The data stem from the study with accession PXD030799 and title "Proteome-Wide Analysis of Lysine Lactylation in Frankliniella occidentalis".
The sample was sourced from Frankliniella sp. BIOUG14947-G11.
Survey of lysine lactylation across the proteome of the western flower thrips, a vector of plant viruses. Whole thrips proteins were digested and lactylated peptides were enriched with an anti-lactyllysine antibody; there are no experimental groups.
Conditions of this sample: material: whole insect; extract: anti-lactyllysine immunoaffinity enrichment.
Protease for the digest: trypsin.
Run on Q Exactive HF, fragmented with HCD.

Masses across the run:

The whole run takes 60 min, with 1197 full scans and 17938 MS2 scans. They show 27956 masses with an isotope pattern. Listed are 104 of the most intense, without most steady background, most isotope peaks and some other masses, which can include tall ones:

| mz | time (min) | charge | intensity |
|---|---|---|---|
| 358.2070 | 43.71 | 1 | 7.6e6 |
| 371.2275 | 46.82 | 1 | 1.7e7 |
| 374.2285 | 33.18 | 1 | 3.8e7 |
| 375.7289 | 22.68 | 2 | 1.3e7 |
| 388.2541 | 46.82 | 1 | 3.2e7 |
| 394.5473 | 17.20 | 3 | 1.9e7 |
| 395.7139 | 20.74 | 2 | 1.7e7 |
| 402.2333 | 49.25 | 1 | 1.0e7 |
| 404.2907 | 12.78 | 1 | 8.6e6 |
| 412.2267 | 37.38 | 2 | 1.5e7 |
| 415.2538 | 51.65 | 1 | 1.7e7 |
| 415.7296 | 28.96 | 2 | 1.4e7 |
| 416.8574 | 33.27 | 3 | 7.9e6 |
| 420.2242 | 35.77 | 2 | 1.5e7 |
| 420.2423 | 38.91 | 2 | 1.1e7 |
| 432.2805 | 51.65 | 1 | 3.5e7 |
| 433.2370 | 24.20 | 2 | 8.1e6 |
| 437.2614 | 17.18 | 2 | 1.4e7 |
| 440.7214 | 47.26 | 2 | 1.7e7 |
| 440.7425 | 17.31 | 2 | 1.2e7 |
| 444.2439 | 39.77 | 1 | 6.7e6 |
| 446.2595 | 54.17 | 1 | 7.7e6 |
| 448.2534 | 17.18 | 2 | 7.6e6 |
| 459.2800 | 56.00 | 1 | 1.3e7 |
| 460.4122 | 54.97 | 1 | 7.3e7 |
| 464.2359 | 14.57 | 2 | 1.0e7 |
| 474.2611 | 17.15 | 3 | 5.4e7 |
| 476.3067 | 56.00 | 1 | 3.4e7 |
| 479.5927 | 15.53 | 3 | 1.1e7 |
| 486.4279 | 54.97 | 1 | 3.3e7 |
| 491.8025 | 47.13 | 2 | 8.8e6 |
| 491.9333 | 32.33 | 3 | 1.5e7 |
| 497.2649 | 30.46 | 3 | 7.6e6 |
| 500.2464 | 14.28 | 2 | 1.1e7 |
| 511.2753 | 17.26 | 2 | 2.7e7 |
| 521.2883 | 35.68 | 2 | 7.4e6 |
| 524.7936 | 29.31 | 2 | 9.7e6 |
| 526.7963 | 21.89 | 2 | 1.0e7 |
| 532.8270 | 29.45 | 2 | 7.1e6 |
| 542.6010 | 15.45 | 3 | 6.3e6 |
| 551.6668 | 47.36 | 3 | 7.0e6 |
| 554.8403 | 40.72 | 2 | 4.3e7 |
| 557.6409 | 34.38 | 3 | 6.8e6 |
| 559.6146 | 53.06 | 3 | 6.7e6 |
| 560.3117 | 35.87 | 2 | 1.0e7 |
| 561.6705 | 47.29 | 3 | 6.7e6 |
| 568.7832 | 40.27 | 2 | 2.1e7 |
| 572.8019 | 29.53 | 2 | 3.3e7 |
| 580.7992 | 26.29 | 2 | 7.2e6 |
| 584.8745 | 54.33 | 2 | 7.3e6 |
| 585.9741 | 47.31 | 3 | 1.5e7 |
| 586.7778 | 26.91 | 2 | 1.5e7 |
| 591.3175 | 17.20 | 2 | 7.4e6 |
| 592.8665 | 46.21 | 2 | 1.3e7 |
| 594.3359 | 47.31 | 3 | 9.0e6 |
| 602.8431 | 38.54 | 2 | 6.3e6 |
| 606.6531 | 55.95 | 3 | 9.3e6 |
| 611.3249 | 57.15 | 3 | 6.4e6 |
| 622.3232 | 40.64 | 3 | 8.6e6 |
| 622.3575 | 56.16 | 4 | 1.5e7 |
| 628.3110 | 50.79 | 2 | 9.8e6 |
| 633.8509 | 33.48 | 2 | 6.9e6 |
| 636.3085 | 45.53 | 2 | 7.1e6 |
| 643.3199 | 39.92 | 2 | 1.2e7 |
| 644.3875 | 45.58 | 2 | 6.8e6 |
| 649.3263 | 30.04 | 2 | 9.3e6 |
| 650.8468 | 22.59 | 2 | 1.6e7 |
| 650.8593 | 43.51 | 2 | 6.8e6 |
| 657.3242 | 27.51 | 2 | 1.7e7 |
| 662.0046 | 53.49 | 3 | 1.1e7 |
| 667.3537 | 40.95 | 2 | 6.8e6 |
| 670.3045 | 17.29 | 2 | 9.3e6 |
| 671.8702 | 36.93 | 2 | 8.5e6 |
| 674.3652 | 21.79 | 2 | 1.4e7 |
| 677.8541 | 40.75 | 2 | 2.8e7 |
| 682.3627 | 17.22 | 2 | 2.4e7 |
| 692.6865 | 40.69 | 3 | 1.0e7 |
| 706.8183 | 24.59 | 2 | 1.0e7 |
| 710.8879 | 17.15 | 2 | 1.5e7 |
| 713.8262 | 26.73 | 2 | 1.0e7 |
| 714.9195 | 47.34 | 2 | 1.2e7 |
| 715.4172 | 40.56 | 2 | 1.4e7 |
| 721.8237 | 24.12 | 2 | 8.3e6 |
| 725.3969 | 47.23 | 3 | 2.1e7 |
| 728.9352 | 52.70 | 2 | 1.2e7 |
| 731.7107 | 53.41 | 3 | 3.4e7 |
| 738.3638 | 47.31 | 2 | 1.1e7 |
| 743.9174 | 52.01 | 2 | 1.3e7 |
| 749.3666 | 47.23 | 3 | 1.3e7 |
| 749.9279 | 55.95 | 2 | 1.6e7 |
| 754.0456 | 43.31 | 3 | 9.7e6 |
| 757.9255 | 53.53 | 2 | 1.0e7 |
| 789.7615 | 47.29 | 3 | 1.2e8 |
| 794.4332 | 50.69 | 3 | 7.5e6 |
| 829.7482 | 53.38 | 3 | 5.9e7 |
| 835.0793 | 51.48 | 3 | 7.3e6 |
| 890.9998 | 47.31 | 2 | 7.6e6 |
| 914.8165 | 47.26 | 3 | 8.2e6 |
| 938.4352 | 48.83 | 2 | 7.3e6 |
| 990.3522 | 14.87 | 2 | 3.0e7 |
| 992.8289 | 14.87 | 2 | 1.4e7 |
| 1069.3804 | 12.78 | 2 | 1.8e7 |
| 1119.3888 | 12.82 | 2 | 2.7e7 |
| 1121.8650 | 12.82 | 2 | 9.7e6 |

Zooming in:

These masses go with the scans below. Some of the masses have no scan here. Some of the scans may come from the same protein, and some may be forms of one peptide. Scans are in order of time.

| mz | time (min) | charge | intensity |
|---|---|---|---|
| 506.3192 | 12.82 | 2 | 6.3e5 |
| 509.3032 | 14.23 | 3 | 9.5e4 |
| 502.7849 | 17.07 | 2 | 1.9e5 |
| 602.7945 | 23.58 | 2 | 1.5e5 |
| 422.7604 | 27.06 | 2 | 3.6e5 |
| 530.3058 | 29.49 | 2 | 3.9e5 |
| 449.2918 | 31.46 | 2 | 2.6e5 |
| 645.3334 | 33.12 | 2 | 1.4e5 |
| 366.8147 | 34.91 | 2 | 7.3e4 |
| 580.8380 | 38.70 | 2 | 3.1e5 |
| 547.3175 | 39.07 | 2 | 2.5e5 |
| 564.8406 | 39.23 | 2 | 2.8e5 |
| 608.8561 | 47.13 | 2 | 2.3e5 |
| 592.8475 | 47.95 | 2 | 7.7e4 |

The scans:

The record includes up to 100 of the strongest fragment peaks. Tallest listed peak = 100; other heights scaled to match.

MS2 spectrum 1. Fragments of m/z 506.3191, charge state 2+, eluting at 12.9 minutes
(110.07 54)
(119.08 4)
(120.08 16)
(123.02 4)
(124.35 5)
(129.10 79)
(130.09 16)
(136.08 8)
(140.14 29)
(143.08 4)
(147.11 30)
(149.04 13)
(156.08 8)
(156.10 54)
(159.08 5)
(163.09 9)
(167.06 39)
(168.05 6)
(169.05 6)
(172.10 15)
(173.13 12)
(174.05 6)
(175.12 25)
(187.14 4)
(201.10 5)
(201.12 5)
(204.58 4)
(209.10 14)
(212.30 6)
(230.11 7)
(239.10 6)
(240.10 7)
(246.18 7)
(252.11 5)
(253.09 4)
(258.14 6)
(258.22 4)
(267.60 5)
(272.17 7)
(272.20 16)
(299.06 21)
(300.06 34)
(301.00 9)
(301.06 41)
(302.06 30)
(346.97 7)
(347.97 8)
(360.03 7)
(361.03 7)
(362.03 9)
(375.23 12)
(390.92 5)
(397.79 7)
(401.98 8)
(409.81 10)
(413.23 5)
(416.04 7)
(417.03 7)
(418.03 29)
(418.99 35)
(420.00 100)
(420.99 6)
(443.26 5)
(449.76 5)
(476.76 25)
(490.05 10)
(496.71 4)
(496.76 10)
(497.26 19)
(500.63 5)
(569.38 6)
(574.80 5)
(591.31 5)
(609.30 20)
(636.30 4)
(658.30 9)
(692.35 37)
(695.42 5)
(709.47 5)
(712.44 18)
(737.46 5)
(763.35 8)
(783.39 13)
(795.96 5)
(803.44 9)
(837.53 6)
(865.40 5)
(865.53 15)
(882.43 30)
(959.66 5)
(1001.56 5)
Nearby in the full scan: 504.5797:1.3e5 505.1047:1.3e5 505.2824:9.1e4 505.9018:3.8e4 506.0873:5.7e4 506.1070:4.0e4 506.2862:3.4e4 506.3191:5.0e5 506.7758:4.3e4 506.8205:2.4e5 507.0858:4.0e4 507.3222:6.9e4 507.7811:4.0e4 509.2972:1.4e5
Annotated peaks:
147.11	y1+
443.26	y4+
712.44	y6+
569.38	b4+
737.46	b6+
865.53	b7+
129.10	y1-H2O+
130.09	y1-NH3+
258.14	y2-NH3+
695.42	y6-NH3+
173.13	a1+
272.20	a2+
709.47	a6+
837.53	a7+
Sequence: K[Lactyl]VLRPAQK
Probability: 0.40
Competing matches: nothing close
From: 60S ribosomal protein L4 (LOC113205950, A0A6J1SE25, Frankliniella occidentalis), if the peptide is right

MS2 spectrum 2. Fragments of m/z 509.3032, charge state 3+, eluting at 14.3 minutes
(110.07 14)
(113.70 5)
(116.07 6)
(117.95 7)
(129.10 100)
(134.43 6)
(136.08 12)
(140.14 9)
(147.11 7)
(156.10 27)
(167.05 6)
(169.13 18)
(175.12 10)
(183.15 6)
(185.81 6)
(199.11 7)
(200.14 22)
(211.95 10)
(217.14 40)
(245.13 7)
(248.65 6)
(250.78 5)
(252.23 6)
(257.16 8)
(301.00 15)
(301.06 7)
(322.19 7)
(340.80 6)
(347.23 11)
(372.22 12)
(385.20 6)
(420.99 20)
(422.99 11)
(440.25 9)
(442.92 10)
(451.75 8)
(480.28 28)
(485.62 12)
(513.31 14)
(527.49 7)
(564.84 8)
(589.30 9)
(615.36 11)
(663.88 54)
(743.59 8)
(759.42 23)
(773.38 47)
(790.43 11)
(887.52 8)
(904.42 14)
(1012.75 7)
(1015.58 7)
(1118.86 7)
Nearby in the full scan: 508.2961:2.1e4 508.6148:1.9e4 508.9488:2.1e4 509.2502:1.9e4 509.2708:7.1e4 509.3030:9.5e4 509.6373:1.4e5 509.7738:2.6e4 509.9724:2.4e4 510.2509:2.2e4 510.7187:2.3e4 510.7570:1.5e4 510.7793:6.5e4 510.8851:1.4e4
Annotated peaks:
147.11	y1+
347.23	y2+
759.42	y6+
887.52	y7+
1015.58	y8+
564.84	y9++
615.36	y10++
663.88	y11++
442.92	y11+++
485.62	y12+++
200.14	b2+
129.10	y1-H2O+
440.25	internal PTLQ
Sequence: AKPTLQKPVSEK[Lactyl]K
Probability: 0.90
Competing matches: nothing close
From: 60S ribosomal protein L4 (LOC113205950, A0A6J1SE25, Frankliniella occidentalis)

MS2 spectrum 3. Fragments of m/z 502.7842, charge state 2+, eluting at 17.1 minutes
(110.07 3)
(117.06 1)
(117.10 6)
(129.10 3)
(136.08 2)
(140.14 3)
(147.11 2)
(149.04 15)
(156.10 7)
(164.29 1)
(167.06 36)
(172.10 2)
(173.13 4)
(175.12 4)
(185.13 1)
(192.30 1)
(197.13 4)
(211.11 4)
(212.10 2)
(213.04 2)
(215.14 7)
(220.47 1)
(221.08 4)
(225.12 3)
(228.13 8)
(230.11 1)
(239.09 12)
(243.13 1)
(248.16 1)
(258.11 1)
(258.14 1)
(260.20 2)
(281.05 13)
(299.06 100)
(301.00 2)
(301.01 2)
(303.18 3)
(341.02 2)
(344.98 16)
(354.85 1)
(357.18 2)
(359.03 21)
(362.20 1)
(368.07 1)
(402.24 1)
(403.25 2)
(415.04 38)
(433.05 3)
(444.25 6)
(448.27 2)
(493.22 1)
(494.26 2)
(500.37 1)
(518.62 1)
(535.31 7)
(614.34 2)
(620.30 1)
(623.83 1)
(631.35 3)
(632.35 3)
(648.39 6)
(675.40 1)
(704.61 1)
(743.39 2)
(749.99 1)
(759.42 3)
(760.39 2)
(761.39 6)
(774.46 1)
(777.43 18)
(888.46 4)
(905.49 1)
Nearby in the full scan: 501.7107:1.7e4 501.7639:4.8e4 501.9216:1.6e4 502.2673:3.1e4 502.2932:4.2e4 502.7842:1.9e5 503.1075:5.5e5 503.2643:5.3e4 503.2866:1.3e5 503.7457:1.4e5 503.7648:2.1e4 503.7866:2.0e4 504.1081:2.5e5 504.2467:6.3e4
Annotated peaks:
147.11	y1+
248.16	y2+
448.27	y3+
535.31	y4+
648.39	y5+
777.43	y6+
905.49	y7+
228.13	b2+
357.18	b3+
129.10	y1-H2O+
759.42	y6-H2O+
888.46	y7-NH3+
444.25	y7-H2O++
211.11	b2-NH3+
Sequence: VQEISK[Lactyl]TK
Probability: 0.40
Competing matches: nothing close
From: 60S ribosomal protein L4 (LOC113205950, A0A6J1SE25, Frankliniella occidentalis), if the peptide is right

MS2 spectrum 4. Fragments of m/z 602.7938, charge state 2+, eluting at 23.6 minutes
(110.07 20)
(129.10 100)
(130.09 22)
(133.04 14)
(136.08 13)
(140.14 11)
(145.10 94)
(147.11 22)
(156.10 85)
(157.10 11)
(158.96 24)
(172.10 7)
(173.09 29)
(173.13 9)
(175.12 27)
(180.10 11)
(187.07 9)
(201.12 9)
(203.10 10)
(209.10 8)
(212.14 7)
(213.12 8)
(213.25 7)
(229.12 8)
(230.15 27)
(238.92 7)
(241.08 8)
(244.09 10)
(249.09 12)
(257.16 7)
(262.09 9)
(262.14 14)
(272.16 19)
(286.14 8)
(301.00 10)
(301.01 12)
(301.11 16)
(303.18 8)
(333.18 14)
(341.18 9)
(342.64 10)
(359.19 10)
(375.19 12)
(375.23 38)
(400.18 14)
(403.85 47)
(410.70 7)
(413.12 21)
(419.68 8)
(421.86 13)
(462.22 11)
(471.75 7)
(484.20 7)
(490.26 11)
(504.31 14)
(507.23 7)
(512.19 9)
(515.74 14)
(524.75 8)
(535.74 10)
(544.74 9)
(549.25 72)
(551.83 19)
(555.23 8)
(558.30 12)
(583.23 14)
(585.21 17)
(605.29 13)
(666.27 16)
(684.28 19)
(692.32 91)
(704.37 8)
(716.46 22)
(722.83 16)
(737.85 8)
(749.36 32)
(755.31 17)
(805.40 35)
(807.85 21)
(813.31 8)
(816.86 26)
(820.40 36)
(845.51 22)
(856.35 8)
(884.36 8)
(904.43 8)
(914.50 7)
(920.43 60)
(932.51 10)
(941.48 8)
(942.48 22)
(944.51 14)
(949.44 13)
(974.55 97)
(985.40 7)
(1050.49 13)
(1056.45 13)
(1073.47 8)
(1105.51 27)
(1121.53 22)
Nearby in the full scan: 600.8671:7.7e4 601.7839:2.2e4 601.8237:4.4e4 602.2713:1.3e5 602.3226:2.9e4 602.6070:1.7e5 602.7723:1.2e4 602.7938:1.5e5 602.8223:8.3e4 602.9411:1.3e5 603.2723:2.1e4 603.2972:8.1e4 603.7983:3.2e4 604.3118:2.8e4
Annotated peaks:
175.12	y1+
375.23	y2+
490.26	y3+
605.29	y4+
692.32	y5+
805.40	y6+
920.43	y7+
524.75	y8++
1105.51	y9+
157.10	b2+
400.18	b4+
515.74	b9++
544.74	y9-NH3++
507.23	b9-NH3++
129.10	a2+
257.16	a3+
301.11	internal GQD
Sequence: VGQDLSDDK[Lactyl]R
Probability: 0.90
Competing matches: nothing close
From: Mitochondrial enolase superfamily member 1 (LOC113208026, A0A9C6XAM7, Frankliniella occidentalis)

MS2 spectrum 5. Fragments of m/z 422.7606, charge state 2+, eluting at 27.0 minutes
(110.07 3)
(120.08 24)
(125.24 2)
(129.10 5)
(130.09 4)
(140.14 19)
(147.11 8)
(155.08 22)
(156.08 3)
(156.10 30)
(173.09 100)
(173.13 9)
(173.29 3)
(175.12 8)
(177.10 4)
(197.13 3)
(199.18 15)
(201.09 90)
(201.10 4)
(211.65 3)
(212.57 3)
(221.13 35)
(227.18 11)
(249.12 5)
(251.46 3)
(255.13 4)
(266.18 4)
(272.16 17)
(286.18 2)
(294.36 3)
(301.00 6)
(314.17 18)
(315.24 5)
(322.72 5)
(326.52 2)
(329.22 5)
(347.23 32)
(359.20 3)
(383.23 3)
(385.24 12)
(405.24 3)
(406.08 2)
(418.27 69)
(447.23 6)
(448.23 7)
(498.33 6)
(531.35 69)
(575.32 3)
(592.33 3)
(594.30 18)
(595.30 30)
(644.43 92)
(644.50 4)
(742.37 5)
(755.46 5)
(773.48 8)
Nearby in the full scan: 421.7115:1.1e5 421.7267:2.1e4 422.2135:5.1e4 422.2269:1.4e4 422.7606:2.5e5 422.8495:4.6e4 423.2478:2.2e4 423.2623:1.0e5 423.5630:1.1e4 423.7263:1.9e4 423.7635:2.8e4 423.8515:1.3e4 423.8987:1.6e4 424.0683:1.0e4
Annotated peaks:
147.11	y1+
347.23	y2+
418.27	y3+
531.35	y4+
266.18	y4++
644.43	y5+
322.72	y5++
773.48	y6+
201.09	b2+
314.17	b3+
129.10	y1-H2O+
130.09	y1-NH3+
329.22	y2-H2O+
755.46	y6-H2O+
173.09	a2+
286.18	a3+
199.18	internal LL-CO
227.18	internal LL
272.16	internal AK[Lactyl]
385.24	internal LAK[Lactyl]
498.33	internal LLAK[Lactyl]
Sequence: AELLAK[Lactyl]K
Probability: 0.90
Competing matches: nothing close
From: 60S ribosomal protein L4 (LOC113205950, A0A6J1SE25, Frankliniella occidentalis)

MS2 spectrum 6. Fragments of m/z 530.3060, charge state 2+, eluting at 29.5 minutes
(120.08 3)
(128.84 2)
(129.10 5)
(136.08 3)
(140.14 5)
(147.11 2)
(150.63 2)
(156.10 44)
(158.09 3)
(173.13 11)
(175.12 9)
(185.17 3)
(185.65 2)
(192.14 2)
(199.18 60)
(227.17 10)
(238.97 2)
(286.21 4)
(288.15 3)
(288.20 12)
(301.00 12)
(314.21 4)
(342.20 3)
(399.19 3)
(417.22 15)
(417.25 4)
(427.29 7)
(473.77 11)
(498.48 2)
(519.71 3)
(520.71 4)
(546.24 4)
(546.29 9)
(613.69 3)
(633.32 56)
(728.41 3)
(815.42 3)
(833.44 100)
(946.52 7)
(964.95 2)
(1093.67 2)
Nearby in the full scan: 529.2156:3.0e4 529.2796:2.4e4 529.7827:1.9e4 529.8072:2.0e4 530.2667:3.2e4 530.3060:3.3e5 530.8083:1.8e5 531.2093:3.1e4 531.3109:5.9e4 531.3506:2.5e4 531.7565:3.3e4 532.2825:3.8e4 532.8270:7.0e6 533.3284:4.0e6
Annotated peaks:
175.12	y1+
288.20	y2+
417.25	y3+
546.29	y4+
633.32	y5+
833.44	y6+
417.22	y6++
946.52	y7+
473.77	y7++
227.17	b2+
427.29	b3+
158.09	y1-NH3+
815.42	y6-H2O+
199.18	a2+
286.21	internal IK[Lactyl]-CO
288.15	internal K[Lactyl]S
314.21	internal IK[Lactyl]
546.24	internal K[Lactyl]SEE
Sequence: LIK[Lactyl]SEEIR
Probability: 0.90
Competing matches: nothing close
From: 60S ribosomal protein L4 (LOC113205950, A0A6J1SE25, Frankliniella occidentalis)

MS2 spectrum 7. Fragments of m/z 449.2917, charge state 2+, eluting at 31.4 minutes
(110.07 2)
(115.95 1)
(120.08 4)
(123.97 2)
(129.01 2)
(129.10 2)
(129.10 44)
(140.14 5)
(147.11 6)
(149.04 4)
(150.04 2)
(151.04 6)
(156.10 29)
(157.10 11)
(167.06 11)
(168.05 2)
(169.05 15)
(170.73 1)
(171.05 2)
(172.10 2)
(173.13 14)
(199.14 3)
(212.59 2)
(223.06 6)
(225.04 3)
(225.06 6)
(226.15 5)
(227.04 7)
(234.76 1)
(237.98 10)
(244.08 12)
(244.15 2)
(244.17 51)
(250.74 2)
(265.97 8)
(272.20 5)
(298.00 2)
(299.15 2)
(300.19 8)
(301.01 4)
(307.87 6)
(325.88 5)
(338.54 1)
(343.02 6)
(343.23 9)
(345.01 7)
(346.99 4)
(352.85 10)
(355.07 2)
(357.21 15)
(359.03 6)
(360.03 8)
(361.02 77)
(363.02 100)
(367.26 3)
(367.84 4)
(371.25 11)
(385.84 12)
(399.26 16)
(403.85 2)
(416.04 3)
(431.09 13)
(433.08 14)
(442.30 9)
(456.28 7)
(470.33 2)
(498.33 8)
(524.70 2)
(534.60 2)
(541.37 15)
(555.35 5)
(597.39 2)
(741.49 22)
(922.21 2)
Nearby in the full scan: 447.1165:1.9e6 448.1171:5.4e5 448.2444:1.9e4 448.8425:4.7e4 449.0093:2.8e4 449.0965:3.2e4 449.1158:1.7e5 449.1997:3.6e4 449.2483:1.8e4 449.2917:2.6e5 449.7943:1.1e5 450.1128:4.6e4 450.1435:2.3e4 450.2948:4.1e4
Annotated peaks:
147.11	y1+
244.17	y2+
343.23	y3+
442.30	y4+
541.37	y5+
741.49	y6+
371.25	y6++
157.10	b2+
357.21	b3+
456.28	b4+
555.35	b5+
226.15	y2-H2O+
129.10	a2+
399.26	internal VK[Lactyl]V
498.33	internal VK[Lactyl]VV
Sequence: GVK[Lactyl]VVVPK
Probability: 0.90
Competing matches: nothing close
From: 60S ribosomal protein L4 (LOC113205950, A0A6J1SE25, Frankliniella occidentalis)

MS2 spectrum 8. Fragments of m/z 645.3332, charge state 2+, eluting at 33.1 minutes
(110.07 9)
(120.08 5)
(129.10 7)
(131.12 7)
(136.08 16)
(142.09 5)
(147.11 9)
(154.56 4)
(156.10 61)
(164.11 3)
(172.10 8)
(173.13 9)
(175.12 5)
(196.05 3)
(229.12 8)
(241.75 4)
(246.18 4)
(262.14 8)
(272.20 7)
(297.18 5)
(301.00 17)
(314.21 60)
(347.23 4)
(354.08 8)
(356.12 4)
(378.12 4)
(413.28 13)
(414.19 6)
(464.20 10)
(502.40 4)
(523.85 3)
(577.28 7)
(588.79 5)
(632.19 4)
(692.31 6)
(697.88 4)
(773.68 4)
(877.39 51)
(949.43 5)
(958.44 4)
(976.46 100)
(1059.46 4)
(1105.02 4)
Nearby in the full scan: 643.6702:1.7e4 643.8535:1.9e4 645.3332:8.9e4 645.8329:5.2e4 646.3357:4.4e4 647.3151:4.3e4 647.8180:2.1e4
Annotated peaks:
147.11	y1+
262.14	y2+
464.20	y4+
577.28	y5+
692.31	y6+
877.39	y8+
976.46	y9+
588.79	y10++
314.21	b2+
413.28	b3+
129.10	y1-H2O+
958.44	y9-H2O+
297.18	b2-NH3+
229.12	internal DL
414.19	internal GQDL
Sequence: LK[Lactyl]VGQDLSDDK
Probability: 0.90
Competing matches: nothing close
From: Mitochondrial enolase superfamily member 1 (LOC113208026, A0A9C6XAM7, Frankliniella occidentalis)

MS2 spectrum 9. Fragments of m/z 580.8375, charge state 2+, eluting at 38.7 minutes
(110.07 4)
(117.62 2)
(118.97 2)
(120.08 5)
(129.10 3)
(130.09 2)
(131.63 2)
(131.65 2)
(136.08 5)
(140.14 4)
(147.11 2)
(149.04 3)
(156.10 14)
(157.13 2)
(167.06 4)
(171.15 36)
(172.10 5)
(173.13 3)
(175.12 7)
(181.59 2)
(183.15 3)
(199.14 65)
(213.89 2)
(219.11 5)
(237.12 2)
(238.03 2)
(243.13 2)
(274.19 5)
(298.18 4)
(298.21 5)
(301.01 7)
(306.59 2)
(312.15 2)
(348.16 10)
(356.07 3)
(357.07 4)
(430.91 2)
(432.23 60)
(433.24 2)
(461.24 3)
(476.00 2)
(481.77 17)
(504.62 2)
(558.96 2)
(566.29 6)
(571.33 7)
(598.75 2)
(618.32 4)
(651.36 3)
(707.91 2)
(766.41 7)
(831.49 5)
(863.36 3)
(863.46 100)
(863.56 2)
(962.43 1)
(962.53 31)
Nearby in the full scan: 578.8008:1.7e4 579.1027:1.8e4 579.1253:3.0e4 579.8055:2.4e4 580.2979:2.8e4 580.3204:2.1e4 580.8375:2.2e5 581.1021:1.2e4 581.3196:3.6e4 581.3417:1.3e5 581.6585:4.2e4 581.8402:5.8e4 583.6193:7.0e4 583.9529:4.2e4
Annotated peaks:
175.12	y1+
274.19	y2+
566.29	y4+
766.41	y5+
863.46	y6+
432.23	y6++
962.53	y7+
481.77	y7++
199.14	b2+
298.21	b3+
171.15	a2+
298.18	internal PK[Lactyl]
461.24	internal PK[Lactyl]Y
136.08	immonium Y
Sequence: VVVPK[Lactyl]YEVR
Probability: 0.90
Competing matches: nothing close
From: 60S ribosomal protein L4 (LOC113205950, A0A6J1SE25, Frankliniella occidentalis)

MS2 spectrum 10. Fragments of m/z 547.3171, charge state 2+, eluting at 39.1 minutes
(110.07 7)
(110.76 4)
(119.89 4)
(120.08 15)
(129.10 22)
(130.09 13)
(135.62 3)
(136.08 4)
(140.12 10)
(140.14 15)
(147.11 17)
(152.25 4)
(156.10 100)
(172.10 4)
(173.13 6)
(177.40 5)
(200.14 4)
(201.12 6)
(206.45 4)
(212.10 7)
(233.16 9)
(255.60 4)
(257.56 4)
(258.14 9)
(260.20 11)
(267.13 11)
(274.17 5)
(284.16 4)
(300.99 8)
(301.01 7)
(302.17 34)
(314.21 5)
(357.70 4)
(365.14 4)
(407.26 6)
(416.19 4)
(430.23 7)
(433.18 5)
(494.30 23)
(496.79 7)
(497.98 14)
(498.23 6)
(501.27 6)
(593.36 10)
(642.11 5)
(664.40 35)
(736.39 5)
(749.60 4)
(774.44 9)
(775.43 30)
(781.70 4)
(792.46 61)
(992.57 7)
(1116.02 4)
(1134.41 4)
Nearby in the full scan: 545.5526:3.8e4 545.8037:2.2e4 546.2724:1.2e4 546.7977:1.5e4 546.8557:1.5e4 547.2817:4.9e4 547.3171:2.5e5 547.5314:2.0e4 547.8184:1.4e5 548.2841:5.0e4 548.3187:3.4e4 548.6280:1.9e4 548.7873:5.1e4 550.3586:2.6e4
Annotated peaks:
147.11	y1+
260.20	y2+
407.26	y3+
494.30	y4+
593.36	y5+
664.40	y6+
792.46	y7+
992.57	y8+
496.79	y8++
302.17	b2+
430.23	b3+
501.27	b4+
129.10	y1-H2O+
130.09	y1-NH3+
774.44	y7-H2O+
775.43	y7-NH3+
284.16	b2-H2O+
274.17	a2+
258.14	internal AVS
120.08	immonium F
Sequence: TK[Lactyl]QAVSFLK
Probability: 0.90
Competing matches: nothing close
From: 60S ribosomal protein L4 (LOC113205950, A0A6J1SE25, Frankliniella occidentalis)

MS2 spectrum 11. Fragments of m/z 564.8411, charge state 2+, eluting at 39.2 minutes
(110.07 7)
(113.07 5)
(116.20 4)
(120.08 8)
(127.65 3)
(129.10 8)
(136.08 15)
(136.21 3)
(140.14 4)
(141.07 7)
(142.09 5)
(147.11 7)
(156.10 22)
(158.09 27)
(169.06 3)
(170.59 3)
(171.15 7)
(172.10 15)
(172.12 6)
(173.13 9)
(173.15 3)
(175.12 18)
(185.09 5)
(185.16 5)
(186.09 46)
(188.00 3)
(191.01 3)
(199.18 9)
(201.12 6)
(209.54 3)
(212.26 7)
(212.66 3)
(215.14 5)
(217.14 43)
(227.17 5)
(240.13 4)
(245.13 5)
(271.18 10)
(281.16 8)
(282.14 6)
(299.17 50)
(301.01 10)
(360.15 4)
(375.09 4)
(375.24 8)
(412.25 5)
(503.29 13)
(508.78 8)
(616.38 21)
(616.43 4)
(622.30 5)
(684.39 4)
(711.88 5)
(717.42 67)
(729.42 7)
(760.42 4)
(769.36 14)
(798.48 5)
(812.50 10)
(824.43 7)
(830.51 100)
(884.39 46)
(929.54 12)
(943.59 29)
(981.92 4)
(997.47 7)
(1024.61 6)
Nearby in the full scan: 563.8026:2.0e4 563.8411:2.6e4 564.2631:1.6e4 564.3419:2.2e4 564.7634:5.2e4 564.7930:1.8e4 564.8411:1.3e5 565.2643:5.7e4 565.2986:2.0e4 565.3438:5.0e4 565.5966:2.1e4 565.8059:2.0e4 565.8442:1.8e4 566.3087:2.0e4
Annotated peaks:
175.12	y1+
375.24	y2+
503.29	y3+
616.38	y4+
717.42	y5+
830.51	y6+
943.59	y7+
186.09	b2+
299.17	b3+
412.25	b4+
812.50	y6-H2O+
169.06	b2-NH3+
281.16	b3-H2O+
282.14	b3-NH3+
158.09	a2+
271.18	a3+
199.18	internal IL-CO
215.14	internal LT
227.17	internal IL
Sequence: NAILTIQK[Lactyl]R
Probability: 0.90
Competing matches: nothing close
From: 60S ribosomal protein L4 (LOC113205950, A0A6J1SE25, Frankliniella occidentalis)

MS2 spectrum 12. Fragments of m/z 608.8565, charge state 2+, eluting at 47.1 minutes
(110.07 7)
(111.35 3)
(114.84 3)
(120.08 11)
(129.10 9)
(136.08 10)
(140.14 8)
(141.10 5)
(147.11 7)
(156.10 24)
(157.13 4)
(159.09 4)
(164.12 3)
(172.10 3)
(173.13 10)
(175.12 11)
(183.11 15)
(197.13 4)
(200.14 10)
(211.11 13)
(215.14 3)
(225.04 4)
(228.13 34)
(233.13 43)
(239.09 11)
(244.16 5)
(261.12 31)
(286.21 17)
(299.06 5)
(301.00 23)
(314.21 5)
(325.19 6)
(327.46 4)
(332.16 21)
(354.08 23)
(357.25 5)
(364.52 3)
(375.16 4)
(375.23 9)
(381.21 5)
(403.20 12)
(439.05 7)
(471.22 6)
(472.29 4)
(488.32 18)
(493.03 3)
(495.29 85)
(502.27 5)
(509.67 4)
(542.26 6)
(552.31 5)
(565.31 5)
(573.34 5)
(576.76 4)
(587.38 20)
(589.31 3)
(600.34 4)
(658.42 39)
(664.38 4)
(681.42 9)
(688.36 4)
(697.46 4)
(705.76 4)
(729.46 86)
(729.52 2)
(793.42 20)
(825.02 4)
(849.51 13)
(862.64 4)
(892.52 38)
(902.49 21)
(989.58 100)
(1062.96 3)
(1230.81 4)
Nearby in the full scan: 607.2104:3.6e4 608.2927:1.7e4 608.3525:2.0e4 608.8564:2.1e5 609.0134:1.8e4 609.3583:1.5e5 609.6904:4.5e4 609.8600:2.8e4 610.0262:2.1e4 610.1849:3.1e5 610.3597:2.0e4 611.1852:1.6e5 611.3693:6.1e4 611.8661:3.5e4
Annotated peaks:
175.12	y1+
375.23	y2+
488.32	y3+
587.38	y4+
658.42	y5+
729.46	y6+
892.52	y7+
989.58	y8+
495.29	y8++
552.31	y9++
228.13	b2+
325.19	b3+
211.11	b2-NH3+
471.22	b4-NH3+
542.26	b5-NH3+
200.14	a2+
600.34	precursor-NH3++
233.13	internal PY-CO
261.12	internal PY
286.21	internal LK[Lactyl]-CO
314.21	internal LK[Lactyl]
332.16	internal PYA
375.16	internal NPY
403.20	internal PYAA
502.27	internal PYAAV
136.08	immonium Y
Sequence: LNPYAAVLK[Lactyl]R
Probability: 0.90
Competing matches: nothing close
From: 60S ribosomal protein L4 (LOC113205950, A0A6J1SE25, Frankliniella occidentalis)

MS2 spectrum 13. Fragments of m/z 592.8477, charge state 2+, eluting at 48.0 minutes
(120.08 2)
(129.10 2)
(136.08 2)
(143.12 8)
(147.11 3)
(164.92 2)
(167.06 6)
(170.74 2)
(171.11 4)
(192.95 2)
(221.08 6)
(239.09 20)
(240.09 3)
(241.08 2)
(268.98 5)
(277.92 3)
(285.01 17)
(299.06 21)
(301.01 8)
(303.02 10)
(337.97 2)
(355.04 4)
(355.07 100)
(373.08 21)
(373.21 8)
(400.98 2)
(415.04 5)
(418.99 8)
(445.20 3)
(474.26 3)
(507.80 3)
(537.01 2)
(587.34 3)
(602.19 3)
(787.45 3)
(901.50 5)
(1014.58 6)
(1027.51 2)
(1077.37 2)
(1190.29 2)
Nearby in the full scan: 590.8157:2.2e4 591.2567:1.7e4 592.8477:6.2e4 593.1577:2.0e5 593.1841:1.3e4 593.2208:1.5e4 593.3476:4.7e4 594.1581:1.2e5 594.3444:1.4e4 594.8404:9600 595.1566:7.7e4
Annotated peaks:
147.11	y1+
373.21	y3+
474.26	y4+
587.34	y5+
787.45	y6+
901.50	y7+
1014.58	y8+
507.80	y8++
171.11	b2+
129.10	y1-H2O+
143.12	a2+
Sequence: GILNK[Lactyl]LTPEK
Probability: 0.40
Competing matches: nothing close
From: Eukaryotic translation initiation factor 4 gamma 3 isoform X1 (LOC113207896, A0A6J1SI90, Frankliniella occidentalis), if the peptide is right

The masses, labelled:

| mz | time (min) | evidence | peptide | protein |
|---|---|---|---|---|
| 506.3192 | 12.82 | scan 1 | K[Lactyl]VLRPAQK (only a guess) | 60S ribosomal protein L4 (A0A6J1SE25), if the peptide is right |
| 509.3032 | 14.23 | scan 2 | AKPTLQKPVSEK[Lactyl]K | 60S ribosomal protein L4 (A0A6J1SE25) |
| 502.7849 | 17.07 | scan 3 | VQEISK[Lactyl]TK (only a guess) | 60S ribosomal protein L4 (A0A6J1SE25), if the peptide is right |
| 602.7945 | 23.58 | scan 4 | VGQDLSDDK[Lactyl]R | Mitochondrial enolase superfamily member 1 (A0A9C6XAM7) |
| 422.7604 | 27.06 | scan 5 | AELLAK[Lactyl]K | 60S ribosomal protein L4 (A0A6J1SE25) |
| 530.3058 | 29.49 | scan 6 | LIK[Lactyl]SEEIR | 60S ribosomal protein L4 (A0A6J1SE25) |
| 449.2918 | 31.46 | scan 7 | GVK[Lactyl]VVVPK | 60S ribosomal protein L4 (A0A6J1SE25) |
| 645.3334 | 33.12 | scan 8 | LK[Lactyl]VGQDLSDDK | Mitochondrial enolase superfamily member 1 (A0A9C6XAM7) |
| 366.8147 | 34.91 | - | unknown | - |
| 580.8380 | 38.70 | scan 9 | VVVPK[Lactyl]YEVR | 60S ribosomal protein L4 (A0A6J1SE25) |
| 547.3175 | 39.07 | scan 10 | TK[Lactyl]QAVSFLK | 60S ribosomal protein L4 (A0A6J1SE25) |
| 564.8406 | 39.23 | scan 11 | NAILTIQK[Lactyl]R | 60S ribosomal protein L4 (A0A6J1SE25) |
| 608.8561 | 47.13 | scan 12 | LNPYAAVLK[Lactyl]R | 60S ribosomal protein L4 (A0A6J1SE25) |
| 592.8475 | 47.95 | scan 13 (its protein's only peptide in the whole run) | GILNK[Lactyl]LTPEK (only a guess) | Eukaryotic translation initiation factor 4 gamma 3 isoform X1 (A0A6J1SI90), if the peptide is right (rests on one peptide) |

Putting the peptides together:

- Scans 2, 5, 6, 7, 9, 10, 11 and 12: 8 peptides of 60S ribosomal protein L4 (LOC113205950, A0A6J1SE25, Frankliniella occidentalis). These scans cover residues 166-174, 294-301, 330-348, 353-359, 361-372 and 403-415 of its 425 residues. Scans 1 and 3 may belong here too.
- Scans 4 and 8: 2 peptides of Mitochondrial enolase superfamily member 1 (LOC113208026, A0A9C6XAM7, Frankliniella occidentalis). These scans cover residues 215-226 of its 451 residues.